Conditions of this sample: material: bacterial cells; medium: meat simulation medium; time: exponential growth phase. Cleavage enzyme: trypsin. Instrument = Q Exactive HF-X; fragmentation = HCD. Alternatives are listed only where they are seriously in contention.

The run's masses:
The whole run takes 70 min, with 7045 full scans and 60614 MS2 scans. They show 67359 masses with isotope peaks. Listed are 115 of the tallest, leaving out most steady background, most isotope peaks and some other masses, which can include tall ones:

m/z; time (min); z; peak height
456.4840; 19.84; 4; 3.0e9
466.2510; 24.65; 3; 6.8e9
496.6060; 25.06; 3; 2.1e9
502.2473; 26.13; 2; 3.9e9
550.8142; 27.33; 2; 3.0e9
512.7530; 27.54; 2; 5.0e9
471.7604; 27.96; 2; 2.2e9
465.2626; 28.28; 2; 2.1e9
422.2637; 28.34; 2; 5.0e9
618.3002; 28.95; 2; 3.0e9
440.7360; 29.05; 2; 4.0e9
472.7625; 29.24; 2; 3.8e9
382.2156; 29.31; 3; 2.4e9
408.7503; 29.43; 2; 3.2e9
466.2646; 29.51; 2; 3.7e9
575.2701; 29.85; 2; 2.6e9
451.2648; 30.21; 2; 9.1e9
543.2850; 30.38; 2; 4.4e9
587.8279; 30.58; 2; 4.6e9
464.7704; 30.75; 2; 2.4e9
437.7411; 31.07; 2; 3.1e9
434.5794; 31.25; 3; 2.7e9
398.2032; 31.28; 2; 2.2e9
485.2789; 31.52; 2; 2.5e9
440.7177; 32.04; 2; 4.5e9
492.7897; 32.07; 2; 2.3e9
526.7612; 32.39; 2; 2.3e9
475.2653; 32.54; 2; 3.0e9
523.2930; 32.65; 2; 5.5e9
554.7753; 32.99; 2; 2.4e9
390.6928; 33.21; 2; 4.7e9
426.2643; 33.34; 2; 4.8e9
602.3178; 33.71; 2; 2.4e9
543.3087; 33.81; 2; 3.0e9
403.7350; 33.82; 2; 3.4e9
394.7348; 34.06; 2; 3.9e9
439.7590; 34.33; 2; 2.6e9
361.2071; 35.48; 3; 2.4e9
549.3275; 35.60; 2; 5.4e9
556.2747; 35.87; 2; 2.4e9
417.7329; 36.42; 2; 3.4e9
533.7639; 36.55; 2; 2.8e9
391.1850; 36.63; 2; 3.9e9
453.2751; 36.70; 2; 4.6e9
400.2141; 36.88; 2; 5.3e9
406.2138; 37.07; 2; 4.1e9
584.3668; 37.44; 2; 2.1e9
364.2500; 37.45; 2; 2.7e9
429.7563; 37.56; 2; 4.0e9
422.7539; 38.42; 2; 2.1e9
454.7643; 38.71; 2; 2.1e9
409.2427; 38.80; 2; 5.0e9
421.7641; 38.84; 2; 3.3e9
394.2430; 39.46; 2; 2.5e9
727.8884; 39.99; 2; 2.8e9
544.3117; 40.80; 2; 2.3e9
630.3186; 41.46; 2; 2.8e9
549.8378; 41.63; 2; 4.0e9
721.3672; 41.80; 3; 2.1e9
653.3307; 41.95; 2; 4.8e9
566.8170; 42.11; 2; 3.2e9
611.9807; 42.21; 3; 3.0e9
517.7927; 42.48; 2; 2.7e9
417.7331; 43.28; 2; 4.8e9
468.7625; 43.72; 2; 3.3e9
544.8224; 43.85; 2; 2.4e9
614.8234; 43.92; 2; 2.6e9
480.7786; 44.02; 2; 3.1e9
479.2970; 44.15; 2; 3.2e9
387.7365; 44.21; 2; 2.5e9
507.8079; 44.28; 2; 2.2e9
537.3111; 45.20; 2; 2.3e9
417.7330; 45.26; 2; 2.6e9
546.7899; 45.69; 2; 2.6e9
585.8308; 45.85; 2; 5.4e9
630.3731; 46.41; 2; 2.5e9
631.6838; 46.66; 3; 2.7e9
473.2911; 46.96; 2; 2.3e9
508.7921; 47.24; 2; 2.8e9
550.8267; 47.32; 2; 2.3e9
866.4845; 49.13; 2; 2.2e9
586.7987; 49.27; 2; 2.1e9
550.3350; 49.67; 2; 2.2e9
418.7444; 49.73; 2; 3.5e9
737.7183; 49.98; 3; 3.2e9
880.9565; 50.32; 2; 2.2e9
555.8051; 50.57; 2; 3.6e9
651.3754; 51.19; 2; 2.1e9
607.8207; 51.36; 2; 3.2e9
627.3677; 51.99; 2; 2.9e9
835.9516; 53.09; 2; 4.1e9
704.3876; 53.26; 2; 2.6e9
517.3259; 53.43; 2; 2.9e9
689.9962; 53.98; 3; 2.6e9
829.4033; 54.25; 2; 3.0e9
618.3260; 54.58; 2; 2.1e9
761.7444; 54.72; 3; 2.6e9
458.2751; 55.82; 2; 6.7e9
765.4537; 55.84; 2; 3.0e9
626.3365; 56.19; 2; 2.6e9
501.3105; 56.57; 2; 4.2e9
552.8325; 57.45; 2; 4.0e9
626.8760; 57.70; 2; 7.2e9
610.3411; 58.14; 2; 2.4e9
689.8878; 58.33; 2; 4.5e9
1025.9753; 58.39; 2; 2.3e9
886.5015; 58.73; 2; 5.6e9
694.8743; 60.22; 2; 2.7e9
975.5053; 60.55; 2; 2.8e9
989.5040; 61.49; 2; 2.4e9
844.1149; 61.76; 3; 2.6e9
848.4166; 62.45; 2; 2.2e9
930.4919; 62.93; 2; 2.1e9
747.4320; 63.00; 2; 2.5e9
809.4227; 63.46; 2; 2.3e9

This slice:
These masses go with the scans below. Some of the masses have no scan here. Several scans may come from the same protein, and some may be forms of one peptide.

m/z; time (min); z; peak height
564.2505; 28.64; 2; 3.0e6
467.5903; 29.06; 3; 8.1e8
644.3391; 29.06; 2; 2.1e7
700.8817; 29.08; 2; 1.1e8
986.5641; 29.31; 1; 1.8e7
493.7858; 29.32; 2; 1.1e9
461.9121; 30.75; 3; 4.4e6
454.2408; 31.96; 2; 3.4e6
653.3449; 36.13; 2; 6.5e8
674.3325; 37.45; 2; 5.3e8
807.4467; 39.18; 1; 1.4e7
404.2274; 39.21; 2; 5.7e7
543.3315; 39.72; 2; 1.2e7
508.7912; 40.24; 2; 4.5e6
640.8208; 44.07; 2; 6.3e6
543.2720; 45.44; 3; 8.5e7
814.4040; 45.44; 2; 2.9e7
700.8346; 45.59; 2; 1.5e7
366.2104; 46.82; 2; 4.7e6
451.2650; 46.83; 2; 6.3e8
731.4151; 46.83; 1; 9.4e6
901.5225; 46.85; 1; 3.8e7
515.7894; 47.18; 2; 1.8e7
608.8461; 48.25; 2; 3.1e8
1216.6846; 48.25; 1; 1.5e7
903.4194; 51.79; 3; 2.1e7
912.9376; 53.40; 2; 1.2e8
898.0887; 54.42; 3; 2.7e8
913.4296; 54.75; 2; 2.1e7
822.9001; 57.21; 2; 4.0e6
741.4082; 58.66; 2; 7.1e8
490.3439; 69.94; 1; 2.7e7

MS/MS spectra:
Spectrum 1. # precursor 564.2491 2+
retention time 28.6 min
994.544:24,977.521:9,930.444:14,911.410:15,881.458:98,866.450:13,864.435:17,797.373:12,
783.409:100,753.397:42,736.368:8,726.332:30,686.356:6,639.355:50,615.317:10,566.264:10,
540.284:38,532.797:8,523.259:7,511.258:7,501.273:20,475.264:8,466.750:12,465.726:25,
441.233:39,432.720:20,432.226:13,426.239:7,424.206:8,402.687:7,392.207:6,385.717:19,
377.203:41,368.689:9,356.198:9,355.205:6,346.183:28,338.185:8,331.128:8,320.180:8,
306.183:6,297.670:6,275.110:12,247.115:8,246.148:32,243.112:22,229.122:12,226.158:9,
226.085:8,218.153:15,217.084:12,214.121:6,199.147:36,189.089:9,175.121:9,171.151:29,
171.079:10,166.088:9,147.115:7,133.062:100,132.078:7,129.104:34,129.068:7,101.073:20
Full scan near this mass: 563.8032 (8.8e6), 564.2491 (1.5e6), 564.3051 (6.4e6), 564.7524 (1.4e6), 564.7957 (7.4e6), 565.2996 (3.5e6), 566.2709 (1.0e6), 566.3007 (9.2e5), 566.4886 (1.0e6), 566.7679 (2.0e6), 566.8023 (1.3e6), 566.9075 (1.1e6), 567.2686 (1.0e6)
Peak assignments: y1 = 175.12, y3 = 432.23, y5 = 726.33, y6 = 797.37, y7 = 911.41, b2 = 217.08, b3 = 331.13, a2 = 189.09, Q immonium = 101.07
Possible peptides:
  TDNAYMQER | 0.75

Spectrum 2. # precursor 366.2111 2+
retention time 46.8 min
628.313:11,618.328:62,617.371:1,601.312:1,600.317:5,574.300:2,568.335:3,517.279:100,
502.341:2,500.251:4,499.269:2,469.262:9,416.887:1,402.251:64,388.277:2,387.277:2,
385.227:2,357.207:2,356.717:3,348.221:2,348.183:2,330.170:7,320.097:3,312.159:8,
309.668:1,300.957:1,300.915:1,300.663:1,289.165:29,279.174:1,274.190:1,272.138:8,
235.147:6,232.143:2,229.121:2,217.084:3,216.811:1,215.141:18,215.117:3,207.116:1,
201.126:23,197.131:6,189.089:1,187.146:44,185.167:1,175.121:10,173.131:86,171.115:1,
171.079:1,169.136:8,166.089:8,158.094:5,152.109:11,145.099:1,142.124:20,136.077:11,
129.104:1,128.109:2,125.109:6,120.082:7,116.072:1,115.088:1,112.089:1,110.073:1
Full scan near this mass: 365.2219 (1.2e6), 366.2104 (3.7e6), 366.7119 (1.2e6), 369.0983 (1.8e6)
Peak assignments: y1 = 175.12, y2 = 232.14, y3 = 289.17, y4 = 402.25, y5 = 517.28, y6 = 618.33, y6^2+ = 309.67, b2 = 215.14, b3 = 330.17, y1-NH3 = 158.09, y2-NH3 = 215.12, y3-NH3 = 272.14, y4-NH3 = 385.23, y5-H2O = 499.27, y5-NH3 = 500.25, y6-H2O = 600.32, y6-H2O^2+ = 300.66, b2-H2O = 197.13, b3-H2O = 312.16, a2 = 187.15, prec-H2O^2+ = 357.21, int(LG) = 171.12, int(TD-CO) = 189.09, int(DL-CO) = 201.13, int(TD) = 217.08, int(DL) = 229.12, R-NH3 immonium = 112.09
Possible peptides:
  LTDLGGR | 0.99

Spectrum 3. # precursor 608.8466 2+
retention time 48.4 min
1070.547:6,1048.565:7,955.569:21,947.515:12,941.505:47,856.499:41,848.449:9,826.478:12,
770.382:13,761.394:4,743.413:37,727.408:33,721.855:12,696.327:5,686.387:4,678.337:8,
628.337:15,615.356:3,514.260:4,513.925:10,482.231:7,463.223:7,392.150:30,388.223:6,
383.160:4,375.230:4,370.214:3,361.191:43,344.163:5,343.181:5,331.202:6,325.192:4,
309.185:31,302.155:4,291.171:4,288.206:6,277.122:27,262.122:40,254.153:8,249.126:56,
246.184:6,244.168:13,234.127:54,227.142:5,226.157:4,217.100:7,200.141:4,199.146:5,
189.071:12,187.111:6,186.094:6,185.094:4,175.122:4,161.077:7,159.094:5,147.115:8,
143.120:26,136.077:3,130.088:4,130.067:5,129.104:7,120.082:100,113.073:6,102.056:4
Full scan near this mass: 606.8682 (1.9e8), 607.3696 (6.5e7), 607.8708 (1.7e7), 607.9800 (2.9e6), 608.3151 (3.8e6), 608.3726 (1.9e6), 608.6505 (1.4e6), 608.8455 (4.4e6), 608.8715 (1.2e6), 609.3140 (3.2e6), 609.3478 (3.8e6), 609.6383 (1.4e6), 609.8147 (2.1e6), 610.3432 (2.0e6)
Peak assignments: y1 = 147.12, y2 = 244.17, y3 = 331.20, y4 = 388.22, y6 = 615.36, y7 = 686.39, y8 = 743.41, y9 = 856.50, y10 = 955.57, b2 = 262.12, b3 = 361.19, y1-H2O = 129.10, y1-NH3 = 130.09, y2-H2O = 226.16, y2-NH3 = 227.14, y4-H2O = 370.21, b3-H2O = 343.18, b3-NH3 = 344.16, a2 = 234.13, int(SP) = 185.09, F immonium = 120.08
Possible peptides:
  NFVLGANIGSPK | 0.99

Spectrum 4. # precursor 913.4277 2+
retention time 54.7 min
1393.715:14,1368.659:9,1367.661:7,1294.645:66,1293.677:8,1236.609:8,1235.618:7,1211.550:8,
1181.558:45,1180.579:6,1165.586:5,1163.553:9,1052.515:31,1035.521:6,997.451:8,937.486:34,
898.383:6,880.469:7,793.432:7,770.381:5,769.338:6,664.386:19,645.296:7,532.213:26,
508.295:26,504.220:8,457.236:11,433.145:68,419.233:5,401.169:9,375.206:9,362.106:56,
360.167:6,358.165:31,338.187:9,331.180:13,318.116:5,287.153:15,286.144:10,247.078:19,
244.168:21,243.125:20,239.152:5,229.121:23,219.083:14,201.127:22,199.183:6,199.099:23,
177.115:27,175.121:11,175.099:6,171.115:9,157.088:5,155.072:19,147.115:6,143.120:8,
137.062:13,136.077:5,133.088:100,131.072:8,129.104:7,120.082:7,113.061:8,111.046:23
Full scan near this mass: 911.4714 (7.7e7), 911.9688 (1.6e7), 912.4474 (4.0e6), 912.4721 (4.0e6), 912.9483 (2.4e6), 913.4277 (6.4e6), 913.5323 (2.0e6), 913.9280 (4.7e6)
Peak assignments: y1 = 175.12, y2 = 338.19, y4 = 508.30, y6 = 664.39, y7 = 793.43, y8 = 880.47, y9 = 937.49, y10 = 1052.52, y11 = 1181.56, y12 = 1294.65, y13 = 1393.72, b2 = 247.08, b3 = 362.11, b4 = 433.15, b5 = 532.21, b6 = 645.30, y11-H2O = 1163.55, a2 = 219.08, a5 = 504.22, int(AV-CO) = 143.12, int(AV) = 171.12, int(DAV) = 286.14, int(MDA) = 318.12, int(LEN[Deamidated]) = 358.17, int(VLEN[Deamidated]) = 457.24, Y immonium = 136.08
Possible peptides:
  DMDAVLEN[Deamidated]GSEGVGLYR | 0.99

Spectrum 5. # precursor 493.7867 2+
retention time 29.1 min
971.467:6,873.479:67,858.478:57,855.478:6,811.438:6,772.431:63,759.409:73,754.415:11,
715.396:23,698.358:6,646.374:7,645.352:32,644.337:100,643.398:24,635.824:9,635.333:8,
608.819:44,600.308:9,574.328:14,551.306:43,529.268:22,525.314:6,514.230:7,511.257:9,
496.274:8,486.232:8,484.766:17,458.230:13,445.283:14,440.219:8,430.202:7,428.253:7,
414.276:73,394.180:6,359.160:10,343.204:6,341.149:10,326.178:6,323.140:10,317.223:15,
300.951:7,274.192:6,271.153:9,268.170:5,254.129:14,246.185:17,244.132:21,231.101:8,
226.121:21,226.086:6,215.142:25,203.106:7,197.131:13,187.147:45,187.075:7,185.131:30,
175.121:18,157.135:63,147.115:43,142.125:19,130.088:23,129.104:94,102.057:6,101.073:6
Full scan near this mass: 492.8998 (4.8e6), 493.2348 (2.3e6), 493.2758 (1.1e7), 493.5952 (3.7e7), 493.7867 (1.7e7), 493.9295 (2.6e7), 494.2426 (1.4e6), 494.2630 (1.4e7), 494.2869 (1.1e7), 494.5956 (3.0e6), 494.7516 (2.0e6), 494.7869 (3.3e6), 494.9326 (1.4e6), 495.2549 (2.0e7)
Peak assignments: y1 = 147.12, y2 = 246.19, y3 = 317.22, y4 = 445.28, y5 = 574.33, y7 = 759.41, y8 = 858.48, y1-H2O = 129.10, y1-NH3 = 130.09, y4-NH3 = 428.25, Q immonium = 101.07, E immonium = 102.06
Possible peptides:
  KVNAEQAVK | 0.90
  ITETQPGIK | 0.05
More than one peptide fits the precursor and some of the fragments.

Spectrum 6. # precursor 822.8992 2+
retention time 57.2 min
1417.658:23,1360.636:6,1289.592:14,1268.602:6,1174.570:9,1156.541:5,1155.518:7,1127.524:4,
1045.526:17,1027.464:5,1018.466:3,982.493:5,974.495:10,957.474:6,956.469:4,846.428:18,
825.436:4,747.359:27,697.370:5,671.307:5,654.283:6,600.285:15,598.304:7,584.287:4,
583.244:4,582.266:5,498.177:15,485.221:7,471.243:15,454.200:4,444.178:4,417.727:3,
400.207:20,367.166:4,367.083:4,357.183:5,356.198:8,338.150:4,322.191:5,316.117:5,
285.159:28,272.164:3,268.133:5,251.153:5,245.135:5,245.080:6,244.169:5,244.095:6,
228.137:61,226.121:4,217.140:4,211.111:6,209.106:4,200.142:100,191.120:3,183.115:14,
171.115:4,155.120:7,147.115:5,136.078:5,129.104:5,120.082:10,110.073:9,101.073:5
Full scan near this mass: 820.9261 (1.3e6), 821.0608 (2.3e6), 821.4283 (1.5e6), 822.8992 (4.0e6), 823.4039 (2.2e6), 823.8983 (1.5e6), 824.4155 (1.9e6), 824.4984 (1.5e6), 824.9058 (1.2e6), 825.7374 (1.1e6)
Peak assignments: y3 = 400.21, y4 = 471.24, y5 = 600.29, y6 = 747.36, y7 = 846.43, y8 = 974.50, y9 = 1045.53, y10 = 1174.57, y11 = 1289.59, y12 = 1360.64, y13 = 1417.66, b2 = 228.14, b3 = 285.16, b4 = 356.20, b7 = 671.31, y2-H2O = 245.14, y8-H2O = 956.47, b2-NH3 = 211.11, b3-NH3 = 268.13, b5-NH3 = 454.20, b6-NH3 = 583.24, b7-NH3 = 654.28, b11-H2O = 1156.54, a2 = 200.14, int(LG) = 171.12, int(AH) = 209.11, int(GAD) = 244.10, int(DE) = 245.08, int(HL) = 251.15, int(ADE) = 316.12, int(AHL) = 322.19, int(EAH) = 338.15, int(LGAD) = 357.18, int(DEAQ) = 444.18, int(FEAH) = 485.22, Q immonium = 101.07, H immonium = 110.07, F immonium = 120.08
Possible peptides:
  NLGADEAQVFEAHLM | 0.99

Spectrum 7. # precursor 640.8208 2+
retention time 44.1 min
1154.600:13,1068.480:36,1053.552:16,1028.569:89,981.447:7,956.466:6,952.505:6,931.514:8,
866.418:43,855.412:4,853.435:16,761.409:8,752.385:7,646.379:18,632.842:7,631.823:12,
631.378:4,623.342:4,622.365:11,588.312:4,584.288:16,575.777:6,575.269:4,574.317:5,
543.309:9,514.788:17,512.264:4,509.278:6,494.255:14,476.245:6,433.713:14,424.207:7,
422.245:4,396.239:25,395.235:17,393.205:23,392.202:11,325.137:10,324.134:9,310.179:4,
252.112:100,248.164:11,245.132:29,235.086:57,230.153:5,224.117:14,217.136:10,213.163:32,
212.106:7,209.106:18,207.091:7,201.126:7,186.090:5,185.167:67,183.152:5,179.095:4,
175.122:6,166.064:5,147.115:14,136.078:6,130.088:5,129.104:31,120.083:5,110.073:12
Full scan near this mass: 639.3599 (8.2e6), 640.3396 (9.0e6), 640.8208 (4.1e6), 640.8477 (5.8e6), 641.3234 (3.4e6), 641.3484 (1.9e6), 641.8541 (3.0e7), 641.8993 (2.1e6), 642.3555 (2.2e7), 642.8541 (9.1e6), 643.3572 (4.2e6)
Peak assignments: y1 = 147.12, y4 = 422.25, y5 = 509.28, y8 = 866.42, y8^2+ = 433.71, y9 = 981.45, y10 = 1068.48, b2 = 213.16, y1-H2O = 129.10, y1-NH3 = 130.09, a2 = 185.17, F immonium = 120.08
Possible peptides:
  VLSDPEMSGAFK | 0.99

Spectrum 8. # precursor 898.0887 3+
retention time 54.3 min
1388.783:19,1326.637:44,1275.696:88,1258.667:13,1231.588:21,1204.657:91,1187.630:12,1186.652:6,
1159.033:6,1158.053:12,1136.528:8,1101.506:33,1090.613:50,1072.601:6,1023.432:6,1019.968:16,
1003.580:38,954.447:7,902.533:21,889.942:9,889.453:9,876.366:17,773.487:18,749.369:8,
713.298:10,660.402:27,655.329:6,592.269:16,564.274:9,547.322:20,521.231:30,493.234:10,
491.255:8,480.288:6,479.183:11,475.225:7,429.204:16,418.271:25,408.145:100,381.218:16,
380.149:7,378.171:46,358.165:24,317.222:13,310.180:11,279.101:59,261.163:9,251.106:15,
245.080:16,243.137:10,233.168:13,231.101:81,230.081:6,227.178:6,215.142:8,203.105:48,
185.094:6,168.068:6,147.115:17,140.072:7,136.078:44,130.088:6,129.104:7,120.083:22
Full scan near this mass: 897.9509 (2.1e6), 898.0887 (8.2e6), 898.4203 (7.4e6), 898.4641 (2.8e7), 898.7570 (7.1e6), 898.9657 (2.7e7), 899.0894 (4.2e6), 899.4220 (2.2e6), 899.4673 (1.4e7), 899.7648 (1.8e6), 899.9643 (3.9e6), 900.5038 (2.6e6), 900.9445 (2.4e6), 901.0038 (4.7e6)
Peak assignments: y1 = 147.12, y2 = 310.18, y3 = 381.22, y4 = 480.29, y11 = 1326.64, y16^2+ = 954.45, y17^2+ = 1019.97, y18^2+ = 1101.51, y19^2+ = 1158.05, y20^2+ = 1231.59, b2 = 231.10, b3 = 378.17, b4 = 491.26, y1-H2O = 129.10, y1-NH3 = 130.09, a2 = 203.11, F immonium = 120.08, Y immonium = 136.08
Possible peptides:
  TEFLYMESDHLPTEDEQFVAYK | 0.90
Another precursor seems to contribute: YDELANSTEILETGIK (2+, m/z 898.46): b2 = 279.10, y3 = 317.22, b3 = 408.15, y4 = 418.27, b4 = 521.23, b5 = 592.27, y6 = 660.40, y7 = 773.49, y8 = 902.53, y9 = 1003.58, y10 = 1090.61, b10 = 1136.53, y11 = 1204.66, y12 = 1275.70, y13 = 1388.78

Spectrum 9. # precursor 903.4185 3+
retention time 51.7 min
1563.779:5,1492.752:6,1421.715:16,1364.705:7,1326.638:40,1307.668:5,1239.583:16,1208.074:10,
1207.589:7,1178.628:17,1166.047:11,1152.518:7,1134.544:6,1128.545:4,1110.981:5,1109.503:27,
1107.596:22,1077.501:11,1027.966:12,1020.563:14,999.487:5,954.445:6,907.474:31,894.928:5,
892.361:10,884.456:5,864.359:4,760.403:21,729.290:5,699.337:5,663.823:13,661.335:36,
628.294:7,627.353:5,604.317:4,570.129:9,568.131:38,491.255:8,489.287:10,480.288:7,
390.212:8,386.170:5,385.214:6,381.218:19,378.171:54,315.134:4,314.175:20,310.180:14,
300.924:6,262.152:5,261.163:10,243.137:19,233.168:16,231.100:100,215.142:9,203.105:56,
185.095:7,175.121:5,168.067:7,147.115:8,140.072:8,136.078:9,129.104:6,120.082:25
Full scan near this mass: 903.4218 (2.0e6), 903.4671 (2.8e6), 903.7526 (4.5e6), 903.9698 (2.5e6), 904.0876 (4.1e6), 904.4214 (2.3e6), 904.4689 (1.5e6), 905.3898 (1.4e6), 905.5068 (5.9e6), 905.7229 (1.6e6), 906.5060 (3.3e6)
Compared with scan 8, the neutral mass is about 15.99 Da heavier. Recurring here: that scan's b3, b4, y1, y2, y3, y4, y11 and y16^2+. Moved by the same mass, divided by the ion's charge: scan 8's y17^2+ to 1027.97, y18^2+ to 1109.50, y19^2+ to 1166.05, y20^2+ to 1239.58.
Peak assignments: y1 = 147.12, y2 = 310.18, y3 = 381.22, y4 = 480.29, y5 = 627.35, y7 = 884.46, y8 = 999.49, y9 = 1128.55, y11 = 1326.64, y11^2+ = 663.82, y16^2+ = 954.45, y17^2+ = 1027.97, y18^2+ = 1109.50, y19^2+ = 1166.05, y20^2+ = 1239.58, b2 = 231.10, b3 = 378.17, b4 = 491.26, y1-H2O = 129.10, y12-H2O = 1421.72, y18-CH4SO^2+ = 1077.50, a2 = 203.11, int(FL-CO) = 233.17, int(FL) = 261.16, F immonium = 120.08, Y immonium = 136.08
Possible peptides:
  TEFLYM[Oxidation]ESDHLPTEDEQFVAYK | 0.99
Another precursor seems to contribute: IEAAGGEASLFVGDVQSR (2+, m/z 903.47): y1 = 175.12, b2 = 243.14, y2 = 262.15, b3 = 314.18, b4 = 385.21, y3 = 390.21, y4 = 489.29, y6 = 661.34, b8 = 699.34, y7 = 760.40, y8 = 907.47, y9 = 1020.56, y10 = 1107.60, y11 = 1178.63, y12 = 1307.67, y13 = 1364.71, y15 = 1492.75

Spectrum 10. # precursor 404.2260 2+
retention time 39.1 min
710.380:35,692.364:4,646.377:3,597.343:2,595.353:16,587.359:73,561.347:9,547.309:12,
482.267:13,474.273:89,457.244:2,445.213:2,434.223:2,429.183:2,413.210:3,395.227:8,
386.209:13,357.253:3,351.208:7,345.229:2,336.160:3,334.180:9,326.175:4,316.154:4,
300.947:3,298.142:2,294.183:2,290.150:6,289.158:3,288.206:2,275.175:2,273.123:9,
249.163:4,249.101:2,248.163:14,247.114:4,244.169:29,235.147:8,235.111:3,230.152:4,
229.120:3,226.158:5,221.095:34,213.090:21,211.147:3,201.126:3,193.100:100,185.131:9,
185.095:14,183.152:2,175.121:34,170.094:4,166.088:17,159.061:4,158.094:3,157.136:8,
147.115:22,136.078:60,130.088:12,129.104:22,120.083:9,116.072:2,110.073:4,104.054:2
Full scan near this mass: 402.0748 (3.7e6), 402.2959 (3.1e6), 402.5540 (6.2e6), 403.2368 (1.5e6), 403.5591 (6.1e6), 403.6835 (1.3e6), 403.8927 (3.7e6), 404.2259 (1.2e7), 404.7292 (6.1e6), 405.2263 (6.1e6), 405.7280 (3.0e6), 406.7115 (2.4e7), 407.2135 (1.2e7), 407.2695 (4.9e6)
Peak assignments: y1 = 147.12, y2 = 248.16, y4 = 482.27, y5 = 595.35, y6 = 710.38, b2 = 213.09, b3 = 326.18, b4 = 413.21, y1-H2O = 129.10, y1-NH3 = 130.09, y2-H2O = 230.15, y6-H2O = 692.36, a2 = 185.10, int(DLS-H2O) = 298.14, int(DLS) = 316.15, int(SFT) = 336.16, F immonium = 120.08
Possible peptides:
  PDLSFTK | 0.90

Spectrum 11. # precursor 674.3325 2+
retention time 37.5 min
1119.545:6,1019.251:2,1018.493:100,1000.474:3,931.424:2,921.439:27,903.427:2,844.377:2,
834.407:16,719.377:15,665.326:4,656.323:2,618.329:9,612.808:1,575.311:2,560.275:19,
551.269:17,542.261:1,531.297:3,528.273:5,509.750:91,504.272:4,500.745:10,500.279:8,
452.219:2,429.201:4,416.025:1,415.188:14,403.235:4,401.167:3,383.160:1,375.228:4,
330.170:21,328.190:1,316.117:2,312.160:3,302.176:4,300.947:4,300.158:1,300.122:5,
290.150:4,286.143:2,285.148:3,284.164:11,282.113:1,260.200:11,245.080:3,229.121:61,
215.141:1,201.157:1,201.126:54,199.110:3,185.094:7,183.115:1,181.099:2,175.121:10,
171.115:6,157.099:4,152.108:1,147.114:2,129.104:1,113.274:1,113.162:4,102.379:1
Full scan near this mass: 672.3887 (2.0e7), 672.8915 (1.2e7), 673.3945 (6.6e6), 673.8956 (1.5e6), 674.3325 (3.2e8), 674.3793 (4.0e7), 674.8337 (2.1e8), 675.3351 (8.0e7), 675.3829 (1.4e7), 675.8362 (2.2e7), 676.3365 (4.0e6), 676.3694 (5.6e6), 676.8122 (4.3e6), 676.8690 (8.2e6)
Peak assignments: y1 = 175.12, y2 = 290.15, y3 = 403.24, y4 = 531.30, y5 = 618.33, y6 = 719.38, y7 = 834.41, y8 = 921.44, y9 = 1018.49, y9^2+ = 509.75, y10 = 1119.55, y10^2+ = 560.28, b2 = 229.12, b3 = 330.17, y8-H2O = 903.43, y8-H2O^2+ = 452.22, y9-H2O = 1000.47, y9-H2O^2+ = 500.75, y10-H2O^2+ = 551.27, b3-H2O = 312.16, a2 = 201.13, a3 = 302.18, prec-H2O^2+ = 665.33, int(PS-CO) = 157.10, int(TP-CO) = 171.12, int(TP-H2O) = 181.10, int(PS) = 185.09, int(TP) = 199.11, int(LT) = 215.14, int(PSD-H2O) = 282.11, int(TPS) = 286.14, int(PSD) = 300.12
Possible peptides:
  DLTPSDTSQLDR | 0.99

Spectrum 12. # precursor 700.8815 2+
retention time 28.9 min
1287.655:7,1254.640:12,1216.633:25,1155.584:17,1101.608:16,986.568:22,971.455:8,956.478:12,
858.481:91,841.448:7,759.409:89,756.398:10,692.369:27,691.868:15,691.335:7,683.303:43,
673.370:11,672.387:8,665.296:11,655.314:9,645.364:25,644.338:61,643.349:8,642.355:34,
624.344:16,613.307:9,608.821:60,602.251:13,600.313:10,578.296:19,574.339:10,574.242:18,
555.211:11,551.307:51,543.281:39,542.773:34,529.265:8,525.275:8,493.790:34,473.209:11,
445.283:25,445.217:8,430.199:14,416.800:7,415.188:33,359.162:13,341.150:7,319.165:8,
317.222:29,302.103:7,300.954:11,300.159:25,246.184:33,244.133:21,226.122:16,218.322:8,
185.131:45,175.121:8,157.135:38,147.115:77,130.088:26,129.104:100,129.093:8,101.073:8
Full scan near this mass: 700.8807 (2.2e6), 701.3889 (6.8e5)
Against scan 5, this peptide measures about 414.19 Da heavier. Shared peaks include that scan's y1, y2, y3, y4, y7 and y8.
Peak assignments: y1 = 147.12, y2 = 246.18, y3 = 317.22, y4 = 445.28, y6 = 645.36, y7 = 759.41, y8 = 858.48, y9 = 986.57, y9^2+ = 493.79, y10 = 1101.61, y10^2+ = 551.31, y11 = 1216.63, y11^2+ = 608.82, y12 = 1287.66, y12^2+ = 644.34, b2 = 185.13, b3 = 300.16, b4 = 415.19, b5 = 543.28, b6 = 642.36, b7 = 756.40, b9 = 956.48, b10^2+ = 542.77, b11 = 1155.58, b11^2+ = 578.30, b12 = 1254.64, y1-H2O = 129.10, y1-NH3 = 130.09, y8-NH3 = 841.45, y11-NH3^2+ = 600.31, b5-H2O = 525.28, b6-H2O = 624.34, a2 = 157.14, prec-H2O^2+ = 691.87, prec-NH3^2+ = 692.37, int(DK) = 244.13, int(ADD) = 302.10, int(DDK) = 359.16, int(ADDK) = 430.20, Q immonium = 101.07
Possible peptides:
  IADDKVNAEQAVK | 0.99

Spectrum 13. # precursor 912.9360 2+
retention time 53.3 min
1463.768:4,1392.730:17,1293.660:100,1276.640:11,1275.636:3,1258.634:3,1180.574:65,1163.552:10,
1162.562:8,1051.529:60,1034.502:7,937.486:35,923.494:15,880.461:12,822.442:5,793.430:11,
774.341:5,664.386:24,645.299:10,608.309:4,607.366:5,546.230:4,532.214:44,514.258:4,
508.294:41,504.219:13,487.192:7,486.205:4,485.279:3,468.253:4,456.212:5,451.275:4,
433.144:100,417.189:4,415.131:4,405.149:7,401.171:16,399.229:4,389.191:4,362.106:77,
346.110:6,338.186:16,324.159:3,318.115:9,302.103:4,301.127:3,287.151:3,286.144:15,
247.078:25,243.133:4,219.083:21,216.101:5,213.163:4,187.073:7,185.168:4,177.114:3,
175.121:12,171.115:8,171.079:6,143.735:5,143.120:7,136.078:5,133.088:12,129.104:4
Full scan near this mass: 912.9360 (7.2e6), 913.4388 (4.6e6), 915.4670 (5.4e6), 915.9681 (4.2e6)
Compared with scan 4, this peptide measures about 0.98 Da lighter. Shared peaks include that scan's b6, y1, y2, y4, y6, y7, y8 and y9. Shifted by that mass: scan 4's y10 to 1051.53, y11 to 1180.57, y12 to 1293.66, y13 to 1392.73.
Peak assignments: y1 = 175.12, y2 = 338.19, y3 = 451.28, y4 = 508.29, y5 = 607.37, y6 = 664.39, y7 = 793.43, y8 = 880.46, y9 = 937.49, y10 = 1051.53, y11 = 1180.57, y12 = 1293.66, y13 = 1392.73, y14 = 1463.77, b2 = 247.08, b3 = 362.11, b4 = 433.14, b5 = 532.21, b6 = 645.30, b7 = 774.34, y10-NH3 = 1034.50, y11-H2O = 1162.56, y11-NH3 = 1163.55, y12-NH3 = 1276.64, b4-H2O = 415.13, a2 = 219.08, a4 = 405.15, a5 = 504.22, int(AV-CO) = 143.12, int(AV) = 171.12, int(VL-CO) = 185.17, int(DA) = 187.07, int(VL) = 213.16, int(DAV) = 286.14, int(MDA) = 318.12, int(DAVL) = 399.23, int(MDAV) = 417.19, Y immonium = 136.08
Possible peptides:
  DMDAVLENGSEGVGLYR | 0.99

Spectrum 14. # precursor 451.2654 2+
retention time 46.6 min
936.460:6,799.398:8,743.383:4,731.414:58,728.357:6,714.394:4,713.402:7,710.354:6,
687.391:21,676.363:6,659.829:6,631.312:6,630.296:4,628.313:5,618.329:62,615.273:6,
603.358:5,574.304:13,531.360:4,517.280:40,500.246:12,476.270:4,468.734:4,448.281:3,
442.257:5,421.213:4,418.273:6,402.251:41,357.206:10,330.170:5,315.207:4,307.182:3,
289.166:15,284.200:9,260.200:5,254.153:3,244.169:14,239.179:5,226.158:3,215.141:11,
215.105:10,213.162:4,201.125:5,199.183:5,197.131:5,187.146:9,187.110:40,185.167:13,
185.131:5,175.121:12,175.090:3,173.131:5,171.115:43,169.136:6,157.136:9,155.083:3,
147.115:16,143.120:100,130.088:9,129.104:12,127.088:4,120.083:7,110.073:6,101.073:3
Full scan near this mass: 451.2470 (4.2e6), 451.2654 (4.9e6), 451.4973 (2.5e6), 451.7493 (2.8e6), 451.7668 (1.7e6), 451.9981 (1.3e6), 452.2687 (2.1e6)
Relative to scan 2, this peptide measures about 170.11 Da heavier. The two peak together, so the shorter may have broken off the longer in the ion source. Shared peaks include that scan's y1, y3, y4, y5 and y6.
Peak assignments: y1 = 175.12, y3 = 289.17, y4 = 402.25, y5 = 517.28, y6 = 618.33, y7 = 731.41, b2 = 171.12, b3 = 284.20, y7-H2O = 713.40, y7-NH3 = 714.39, y7-H2O^2+ = 357.21, a2 = 143.12, prec-H2O^2+ = 442.26, int(LT-CO) = 187.15, int(LT-H2O) = 197.13, int(LT) = 215.14, int(LTD) = 330.17
Possible peptides:
  GILTDLGGR | 0.99

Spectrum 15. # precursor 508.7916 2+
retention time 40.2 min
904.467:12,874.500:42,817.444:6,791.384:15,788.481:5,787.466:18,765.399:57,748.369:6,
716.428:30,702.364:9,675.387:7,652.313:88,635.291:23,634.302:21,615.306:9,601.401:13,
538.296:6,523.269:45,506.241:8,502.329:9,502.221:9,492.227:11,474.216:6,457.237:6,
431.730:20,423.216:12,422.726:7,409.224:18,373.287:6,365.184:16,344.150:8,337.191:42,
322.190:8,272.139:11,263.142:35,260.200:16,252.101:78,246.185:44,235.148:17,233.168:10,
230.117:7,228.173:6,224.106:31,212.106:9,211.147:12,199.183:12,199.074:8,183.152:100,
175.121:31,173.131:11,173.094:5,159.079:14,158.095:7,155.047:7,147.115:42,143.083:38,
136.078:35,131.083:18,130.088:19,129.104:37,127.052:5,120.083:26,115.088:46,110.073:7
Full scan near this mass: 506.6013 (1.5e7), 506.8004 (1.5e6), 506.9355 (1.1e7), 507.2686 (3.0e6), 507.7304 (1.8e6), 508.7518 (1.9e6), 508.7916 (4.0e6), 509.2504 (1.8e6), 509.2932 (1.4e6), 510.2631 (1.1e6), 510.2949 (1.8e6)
Peak assignments: y1 = 147.12, y2 = 260.20, y3 = 373.29, y4 = 502.33, y5 = 601.40, y6 = 716.43, y7 = 787.47, y8 = 874.50, b2 = 143.08, b3 = 230.12, y1-H2O = 129.10, y1-NH3 = 130.09, b3-H2O = 212.11, a2 = 115.09, int(DVE) = 344.15, int(DVEI) = 457.24
Possible peptides:
  AASADVEIIK | 0.99

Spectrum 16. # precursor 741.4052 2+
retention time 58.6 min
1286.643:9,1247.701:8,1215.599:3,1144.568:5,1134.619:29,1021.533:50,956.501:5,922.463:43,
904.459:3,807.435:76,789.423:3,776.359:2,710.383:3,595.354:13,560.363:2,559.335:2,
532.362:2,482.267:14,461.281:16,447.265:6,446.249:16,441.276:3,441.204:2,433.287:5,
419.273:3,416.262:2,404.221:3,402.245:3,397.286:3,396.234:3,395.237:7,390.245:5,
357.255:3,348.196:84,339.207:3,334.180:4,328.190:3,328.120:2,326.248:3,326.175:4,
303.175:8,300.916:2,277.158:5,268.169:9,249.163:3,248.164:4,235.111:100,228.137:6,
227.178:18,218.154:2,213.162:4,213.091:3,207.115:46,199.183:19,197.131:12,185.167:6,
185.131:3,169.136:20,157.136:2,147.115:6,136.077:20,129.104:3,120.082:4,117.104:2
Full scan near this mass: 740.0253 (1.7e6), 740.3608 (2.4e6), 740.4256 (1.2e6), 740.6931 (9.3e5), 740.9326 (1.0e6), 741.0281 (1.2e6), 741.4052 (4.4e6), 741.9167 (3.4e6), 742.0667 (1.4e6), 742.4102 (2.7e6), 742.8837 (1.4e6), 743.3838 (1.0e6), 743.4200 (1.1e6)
Compared with scan 10, this peptide measures about 674.36 Da heavier. Recurring here: that scan's y1, y2, y4, y5 and y6.
Peak assignments: y1 = 147.12, y2 = 248.16, y3 = 395.24, y4 = 482.27, y5 = 595.35, y6 = 710.38, y7 = 807.44, y7^2+ = 404.22, y8 = 922.46, y9 = 1021.53, y10 = 1134.62, y11 = 1247.70, b2 = 235.11, b3 = 348.20, b4 = 461.28, y1-H2O = 129.10, y7-H2O = 789.42, y8-H2O = 904.46, a2 = 207.12, a4 = 433.29, int(LV-CO) = 185.17, int(LL-CO) = 199.18, int(DP) = 213.09, int(LV) = 213.16, int(LL) = 227.18, int(YL-CO) = 249.16, int(YL) = 277.16, int(PDL) = 326.18, int(LLV) = 326.25, int(DPD) = 328.12, int(LVD) = 328.19, int(YLL) = 390.25, int(DPDL) = 441.20, int(LLVD) = 441.28, F immonium = 120.08, Y immonium = 136.08
Possible peptides:
  AYLLVDPDLSFTK | 0.99

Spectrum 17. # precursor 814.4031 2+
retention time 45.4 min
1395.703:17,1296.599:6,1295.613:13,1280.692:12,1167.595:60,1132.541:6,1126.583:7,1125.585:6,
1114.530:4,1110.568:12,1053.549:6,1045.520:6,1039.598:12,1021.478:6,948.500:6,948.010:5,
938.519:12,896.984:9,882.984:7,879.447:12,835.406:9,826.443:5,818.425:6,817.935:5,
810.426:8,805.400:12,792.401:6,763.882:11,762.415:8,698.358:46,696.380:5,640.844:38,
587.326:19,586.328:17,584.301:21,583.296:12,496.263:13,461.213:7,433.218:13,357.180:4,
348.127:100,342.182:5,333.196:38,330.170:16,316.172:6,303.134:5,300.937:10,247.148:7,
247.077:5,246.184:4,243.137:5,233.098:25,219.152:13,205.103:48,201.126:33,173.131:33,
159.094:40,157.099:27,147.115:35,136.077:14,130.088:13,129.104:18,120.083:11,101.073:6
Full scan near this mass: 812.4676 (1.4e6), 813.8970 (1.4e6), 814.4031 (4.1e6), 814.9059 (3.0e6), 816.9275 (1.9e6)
Peak assignments: y1 = 147.12, y2 = 333.20, y3 = 496.26, y4 = 583.30, y5 = 696.38, y6 = 810.43, y7 = 938.52, y8 = 1053.55, y9 = 1110.57, y10 = 1167.60, y10^2+ = 584.30, y11 = 1280.69, y11^2+ = 640.84, y12 = 1395.70, y12^2+ = 698.36, y13^2+ = 763.88, b2 = 233.10, b3 = 348.13, b4 = 461.21, b10 = 1045.52, b11 = 1132.54, b12 = 1295.61, y1-H2O = 129.10, y1-NH3 = 130.09, y2-NH3 = 316.17, b11-H2O = 1114.53, a2 = 205.10, a4 = 433.22, prec-H2O^2+ = 805.40, int(LS-CO) = 173.13, int(LS) = 201.13, int(MD) = 247.08, Y immonium = 136.08, W immonium = 159.09
Possible peptides:
  TMDIGGDKNLSYWK | 0.99

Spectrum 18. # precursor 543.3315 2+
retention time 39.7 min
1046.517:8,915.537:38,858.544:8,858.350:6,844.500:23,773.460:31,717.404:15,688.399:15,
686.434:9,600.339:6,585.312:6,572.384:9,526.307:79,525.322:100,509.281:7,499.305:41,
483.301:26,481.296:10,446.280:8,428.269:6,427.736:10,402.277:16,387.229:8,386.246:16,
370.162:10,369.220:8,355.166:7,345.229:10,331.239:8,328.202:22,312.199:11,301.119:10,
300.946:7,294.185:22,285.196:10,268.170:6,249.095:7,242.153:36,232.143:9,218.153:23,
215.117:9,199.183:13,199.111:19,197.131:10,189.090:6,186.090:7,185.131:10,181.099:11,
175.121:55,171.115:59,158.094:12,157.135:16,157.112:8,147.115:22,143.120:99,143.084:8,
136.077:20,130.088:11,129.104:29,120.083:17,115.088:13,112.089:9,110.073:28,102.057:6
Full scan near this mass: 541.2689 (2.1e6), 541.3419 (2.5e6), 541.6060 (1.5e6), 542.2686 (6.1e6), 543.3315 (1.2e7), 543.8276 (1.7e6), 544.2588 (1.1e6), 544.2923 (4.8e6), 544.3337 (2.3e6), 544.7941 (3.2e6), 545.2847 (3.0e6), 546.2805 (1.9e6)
Peak assignments: y1 = 147.12, y2 = 218.15, y3 = 331.24, y4 = 402.28, y6 = 572.38, y7 = 686.43, y8 = 773.46, y9 = 844.50, y10 = 915.54, b2 = 171.12, b3 = 242.15, y1-H2O = 129.10, y1-NH3 = 130.09, a2 = 143.12
Possible peptides:
  GIAASNGIAIAK | 0.90

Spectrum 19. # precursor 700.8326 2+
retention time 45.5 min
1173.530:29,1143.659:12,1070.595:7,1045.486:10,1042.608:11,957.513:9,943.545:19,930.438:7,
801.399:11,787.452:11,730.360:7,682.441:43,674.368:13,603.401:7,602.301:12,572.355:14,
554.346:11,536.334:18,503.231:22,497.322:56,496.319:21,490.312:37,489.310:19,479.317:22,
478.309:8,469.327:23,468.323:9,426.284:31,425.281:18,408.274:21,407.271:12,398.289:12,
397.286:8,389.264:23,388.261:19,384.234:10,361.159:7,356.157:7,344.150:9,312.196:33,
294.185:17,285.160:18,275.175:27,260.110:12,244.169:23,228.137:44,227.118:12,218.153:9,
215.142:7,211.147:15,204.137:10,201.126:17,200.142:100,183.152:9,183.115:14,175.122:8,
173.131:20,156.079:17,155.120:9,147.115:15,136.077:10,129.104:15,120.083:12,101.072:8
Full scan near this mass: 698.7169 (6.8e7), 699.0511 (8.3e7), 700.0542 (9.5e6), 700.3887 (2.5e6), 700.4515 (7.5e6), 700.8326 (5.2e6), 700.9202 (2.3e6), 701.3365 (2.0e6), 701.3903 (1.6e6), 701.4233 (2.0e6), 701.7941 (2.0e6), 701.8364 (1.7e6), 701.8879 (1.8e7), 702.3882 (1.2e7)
Compared with scan 6, the neutral mass is about 244.13 Da lighter. Shared peaks include that scan's b2 and b3. Shifted by that mass: scan 6's y3 to 156.08 (y1 here), y5 to 356.16 (y3 here), y6 to 503.23 (y4 here), y7 to 602.30 (y5 here), y8 to 730.36 (y6 here).
Peak assignments: y1 = 156.08, y2 = 227.12, y3 = 356.16, y4 = 503.23, y5 = 602.30, y6 = 730.36, y7 = 801.40, y8 = 930.44, y11 = 1173.53, b2 = 228.14, b3 = 285.16, a2 = 200.14, Q immonium = 101.07, F immonium = 120.08
Possible peptides:
  NLGADEAQVFEAH | 0.99

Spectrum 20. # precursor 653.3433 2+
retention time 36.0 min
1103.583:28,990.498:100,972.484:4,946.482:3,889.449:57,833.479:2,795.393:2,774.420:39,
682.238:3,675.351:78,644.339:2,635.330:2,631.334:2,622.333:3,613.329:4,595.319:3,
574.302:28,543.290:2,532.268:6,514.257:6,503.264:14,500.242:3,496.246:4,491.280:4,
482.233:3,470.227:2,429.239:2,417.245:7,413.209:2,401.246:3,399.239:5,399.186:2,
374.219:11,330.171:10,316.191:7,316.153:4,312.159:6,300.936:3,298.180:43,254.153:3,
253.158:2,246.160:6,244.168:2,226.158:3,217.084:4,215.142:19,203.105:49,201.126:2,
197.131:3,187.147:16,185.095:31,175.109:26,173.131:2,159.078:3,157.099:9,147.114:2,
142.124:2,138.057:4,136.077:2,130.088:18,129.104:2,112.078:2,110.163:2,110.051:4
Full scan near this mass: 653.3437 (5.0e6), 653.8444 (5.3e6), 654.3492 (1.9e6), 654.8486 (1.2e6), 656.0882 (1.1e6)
Peak assignments: y2 = 246.16, y3 = 374.22, y4 = 503.26, y5 = 574.30, y6 = 675.35, y7 = 774.42, y8 = 889.45, y9 = 990.50, y10 = 1103.58, b2 = 203.11, b3 = 316.19, b5 = 532.27, b6 = 631.33, y9-H2O = 972.48, y10-H2O^2+ = 543.29, b2-H2O = 185.10, b3-H2O = 298.18, b5-H2O = 514.26, b6-H2O = 613.33, a2 = 175.11, prec-H2O^2+ = 644.34, int(VT-CO) = 173.13, int(TI-CO) = 187.15, int(TI-H2O) = 197.13, int(VT) = 201.13, int(TI) = 215.14, int(TD) = 217.08, int(ITD-H2O) = 312.16, int(TDV) = 316.15, int(ITD) = 330.17, int(ITDV) = 429.24
Possible peptides:
  TTITDVTAEQAR | 0.99

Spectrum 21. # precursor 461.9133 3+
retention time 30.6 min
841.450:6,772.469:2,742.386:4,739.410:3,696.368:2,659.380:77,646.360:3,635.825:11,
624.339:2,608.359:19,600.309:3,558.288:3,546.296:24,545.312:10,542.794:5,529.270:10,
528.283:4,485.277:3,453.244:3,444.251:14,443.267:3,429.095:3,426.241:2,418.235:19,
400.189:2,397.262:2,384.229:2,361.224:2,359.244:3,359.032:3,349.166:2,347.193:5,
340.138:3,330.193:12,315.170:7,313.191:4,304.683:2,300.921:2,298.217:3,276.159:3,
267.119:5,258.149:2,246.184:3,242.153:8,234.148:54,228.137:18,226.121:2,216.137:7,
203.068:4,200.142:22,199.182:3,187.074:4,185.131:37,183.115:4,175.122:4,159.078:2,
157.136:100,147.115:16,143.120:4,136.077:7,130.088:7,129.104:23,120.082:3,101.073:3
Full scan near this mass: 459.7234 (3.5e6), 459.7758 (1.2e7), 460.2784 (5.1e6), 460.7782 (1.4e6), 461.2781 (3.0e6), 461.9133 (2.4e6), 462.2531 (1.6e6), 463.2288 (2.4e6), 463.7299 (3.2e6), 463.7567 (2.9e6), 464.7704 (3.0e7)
Against scan 12, this peptide measures about 17.03 Da lighter. Shared peaks include that scan's b2, y1 and y2. Moved by the same mass, divided by the ion's charge: that scan's y7 to 742.39, y8 to 841.45, y9^2+ to 485.28, y10^2+ to 542.79, y11^2+ to 600.31.
Peak assignments: y1 = 147.12, y2 = 246.18, y7 = 742.39, y8 = 841.45, y9^2+ = 485.28, y10^2+ = 542.79, y11^2+ = 600.31, y12^2+ = 635.83, b2 = 185.13, y1-H2O = 129.10, y1-NH3 = 130.09, b6-H2O = 624.34, a2 = 157.14, int(AEQA) = 400.19, Q immonium = 101.07
Possible peptides:
  IADDKVN[Ammonia-loss]AEQAVK | 0.50
  IADDKVNAEQ[Ammonia-loss]AVK | 0.20
Too few site-determining ions to place the modification firmly.

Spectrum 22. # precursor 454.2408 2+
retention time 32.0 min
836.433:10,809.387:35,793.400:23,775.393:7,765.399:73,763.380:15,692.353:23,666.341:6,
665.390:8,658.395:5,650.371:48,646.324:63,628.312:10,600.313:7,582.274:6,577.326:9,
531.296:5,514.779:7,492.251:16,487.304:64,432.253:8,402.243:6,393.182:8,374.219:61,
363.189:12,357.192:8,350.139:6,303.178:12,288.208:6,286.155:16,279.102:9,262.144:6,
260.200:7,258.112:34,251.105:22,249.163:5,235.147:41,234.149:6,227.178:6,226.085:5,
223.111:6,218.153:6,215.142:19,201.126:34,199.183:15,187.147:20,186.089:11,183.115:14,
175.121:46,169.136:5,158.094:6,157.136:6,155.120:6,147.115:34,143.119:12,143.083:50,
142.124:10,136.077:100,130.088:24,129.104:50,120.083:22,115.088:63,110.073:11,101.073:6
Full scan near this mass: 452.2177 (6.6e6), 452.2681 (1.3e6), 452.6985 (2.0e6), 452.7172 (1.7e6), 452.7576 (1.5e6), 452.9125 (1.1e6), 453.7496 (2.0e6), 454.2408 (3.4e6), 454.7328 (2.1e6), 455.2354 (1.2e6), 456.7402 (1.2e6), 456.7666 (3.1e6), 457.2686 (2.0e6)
Peak assignments: y1 = 175.12, y2 = 303.18, y3 = 374.22, y4 = 487.30, y5 = 650.37, y6 = 765.40, y7 = 836.43, b2 = 143.08, b3 = 258.11, y1-NH3 = 158.09, y2-NH3 = 286.16, y3-NH3 = 357.19, a2 = 115.09, int(N[Deamidated]Y-CO) = 251.11, int(N[Deamidated]Y) = 279.10, int(AN[Deamidated]Y) = 350.14, Q immonium = 101.07, Y immonium = 136.08
Possible peptides:
  AAN[Deamidated]YLAQR | 0.99

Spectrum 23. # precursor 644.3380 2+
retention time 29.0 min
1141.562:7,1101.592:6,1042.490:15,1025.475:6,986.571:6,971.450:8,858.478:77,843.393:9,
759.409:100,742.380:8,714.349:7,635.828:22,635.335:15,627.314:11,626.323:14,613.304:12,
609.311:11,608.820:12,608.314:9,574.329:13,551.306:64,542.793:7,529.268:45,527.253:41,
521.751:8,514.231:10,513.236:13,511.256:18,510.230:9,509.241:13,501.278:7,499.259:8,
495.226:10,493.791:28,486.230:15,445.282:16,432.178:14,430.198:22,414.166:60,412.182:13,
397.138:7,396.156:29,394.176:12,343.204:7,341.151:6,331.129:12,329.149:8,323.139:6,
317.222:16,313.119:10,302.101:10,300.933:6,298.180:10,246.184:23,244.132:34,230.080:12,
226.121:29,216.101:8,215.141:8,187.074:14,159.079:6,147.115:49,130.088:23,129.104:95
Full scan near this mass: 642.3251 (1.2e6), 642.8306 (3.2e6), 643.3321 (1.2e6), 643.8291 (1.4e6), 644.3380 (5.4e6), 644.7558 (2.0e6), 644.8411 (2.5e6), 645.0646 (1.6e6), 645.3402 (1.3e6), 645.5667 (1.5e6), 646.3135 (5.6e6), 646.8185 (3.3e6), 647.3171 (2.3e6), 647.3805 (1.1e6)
Against scan 12, the neutral mass is about 113.09 Da lighter. The two peak together, so the shorter may have broken off the longer in the ion source. Shared peaks include that scan's y4, y7, y8, y9, y9^2+, y10, y10^2+ and y11^2+. Moved by the same mass: that scan's b3 to 187.07 (b2 here), b4 to 302.10 (b3 here), b5 to 430.20 (b4 here), b6 to 529.27 (b5 here), b9 to 843.39 (b8 here).
Peak assignments: y1 = 147.12, y2 = 246.18, y3 = 317.22, y4 = 445.28, y5 = 574.33, y7 = 759.41, y8 = 858.48, y9 = 986.57, y9^2+ = 493.79, y10 = 1101.59, y10^2+ = 551.31, y11^2+ = 608.82, b2 = 187.07, b3 = 302.10, b4 = 430.20, b5 = 529.27, b7 = 714.35, b8 = 843.39, b9 = 971.45, b9^2+ = 486.23, b10 = 1042.49, b10^2+ = 521.75, b11 = 1141.56, y1-H2O = 129.10, y1-NH3 = 130.09, y7-NH3 = 742.38, y10-NH3^2+ = 542.79, b5-H2O = 511.26, b10-NH3^2+ = 513.24, a2 = 159.08, prec-H2O^2+ = 635.34, prec-NH3^2+ = 635.83, int(DK) = 244.13, int(AEQ) = 329.15, int(DKV) = 343.20
Possible peptides:
  ADDKVNAEQAVK | 0.99

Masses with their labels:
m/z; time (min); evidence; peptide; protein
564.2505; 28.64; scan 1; TDNAYMQER (uncertain); ptsP, if the peptide is right
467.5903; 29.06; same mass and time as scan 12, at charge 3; IADDKVNAEQAVK; ptsP
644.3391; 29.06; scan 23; ADDKVNAEQAVK; ptsP
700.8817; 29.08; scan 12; IADDKVNAEQAVK; ptsP
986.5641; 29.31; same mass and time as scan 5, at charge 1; KVNAEQAVK; ptsP
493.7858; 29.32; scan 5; KVNAEQAVK; ptsP
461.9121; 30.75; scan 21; IADDKVN[Ammonia-loss]AEQAVK (uncertain); ptsP, if the peptide is right
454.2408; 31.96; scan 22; AAN[Deamidated]YLAQR; ptsP
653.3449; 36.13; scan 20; TTITDVTAEQAR; ptsP
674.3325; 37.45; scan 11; DLTPSDTSQLDR; ptsP
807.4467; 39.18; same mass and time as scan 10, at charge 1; PDLSFTK; ptsP
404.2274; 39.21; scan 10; PDLSFTK; ptsP
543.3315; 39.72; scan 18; GIAASNGIAIAK; ptsP
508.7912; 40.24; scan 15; AASADVEIIK; ptsP
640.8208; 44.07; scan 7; VLSDPEMSGAFK; ptsP
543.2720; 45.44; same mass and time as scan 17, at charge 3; TMDIGGDKNLSYWK; ptsP
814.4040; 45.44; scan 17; TMDIGGDKNLSYWK; ptsP
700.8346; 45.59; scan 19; NLGADEAQVFEAH; ptsP
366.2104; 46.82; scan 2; LTDLGGR; ptsP
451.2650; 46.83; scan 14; GILTDLGGR; ptsP
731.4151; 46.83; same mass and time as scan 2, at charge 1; LTDLGGR; ptsP
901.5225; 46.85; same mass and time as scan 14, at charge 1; GILTDLGGR; ptsP
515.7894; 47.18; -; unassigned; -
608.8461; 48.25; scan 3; NFVLGANIGSPK; ptsP
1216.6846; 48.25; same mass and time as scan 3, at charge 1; NFVLGANIGSPK; ptsP
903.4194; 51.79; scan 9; TEFLYM[Oxidation]ESDHLPTEDEQFVAYK; ptsP
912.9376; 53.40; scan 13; DMDAVLENGSEGVGLYR; ptsP
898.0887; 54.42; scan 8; TEFLYMESDHLPTEDEQFVAYK; ptsP
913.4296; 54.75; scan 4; DMDAVLEN[Deamidated]GSEGVGLYR; ptsP
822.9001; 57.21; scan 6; NLGADEAQVFEAHLM; ptsP
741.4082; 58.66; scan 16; AYLLVDPDLSFTK; ptsP
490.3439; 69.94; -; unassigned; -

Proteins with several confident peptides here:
- Scans 2, 3, 4, 5, 6, 7, 8, 9, 10, 11, 12, 13, 14, 15, 16, 17, 18, 19, 20, 22 and 23: 19 peptides of Phosphoenolpyruvate-protein phosphotransferase (ptsP, A0A9Q3SWL9). These scans cover residues 7-43, 50-59, 65-91, 94-106, 164-175, 180-188, 245-252, 270-320 and 335-348 of its 571 residues. Scans 1 and 21 may belong here too.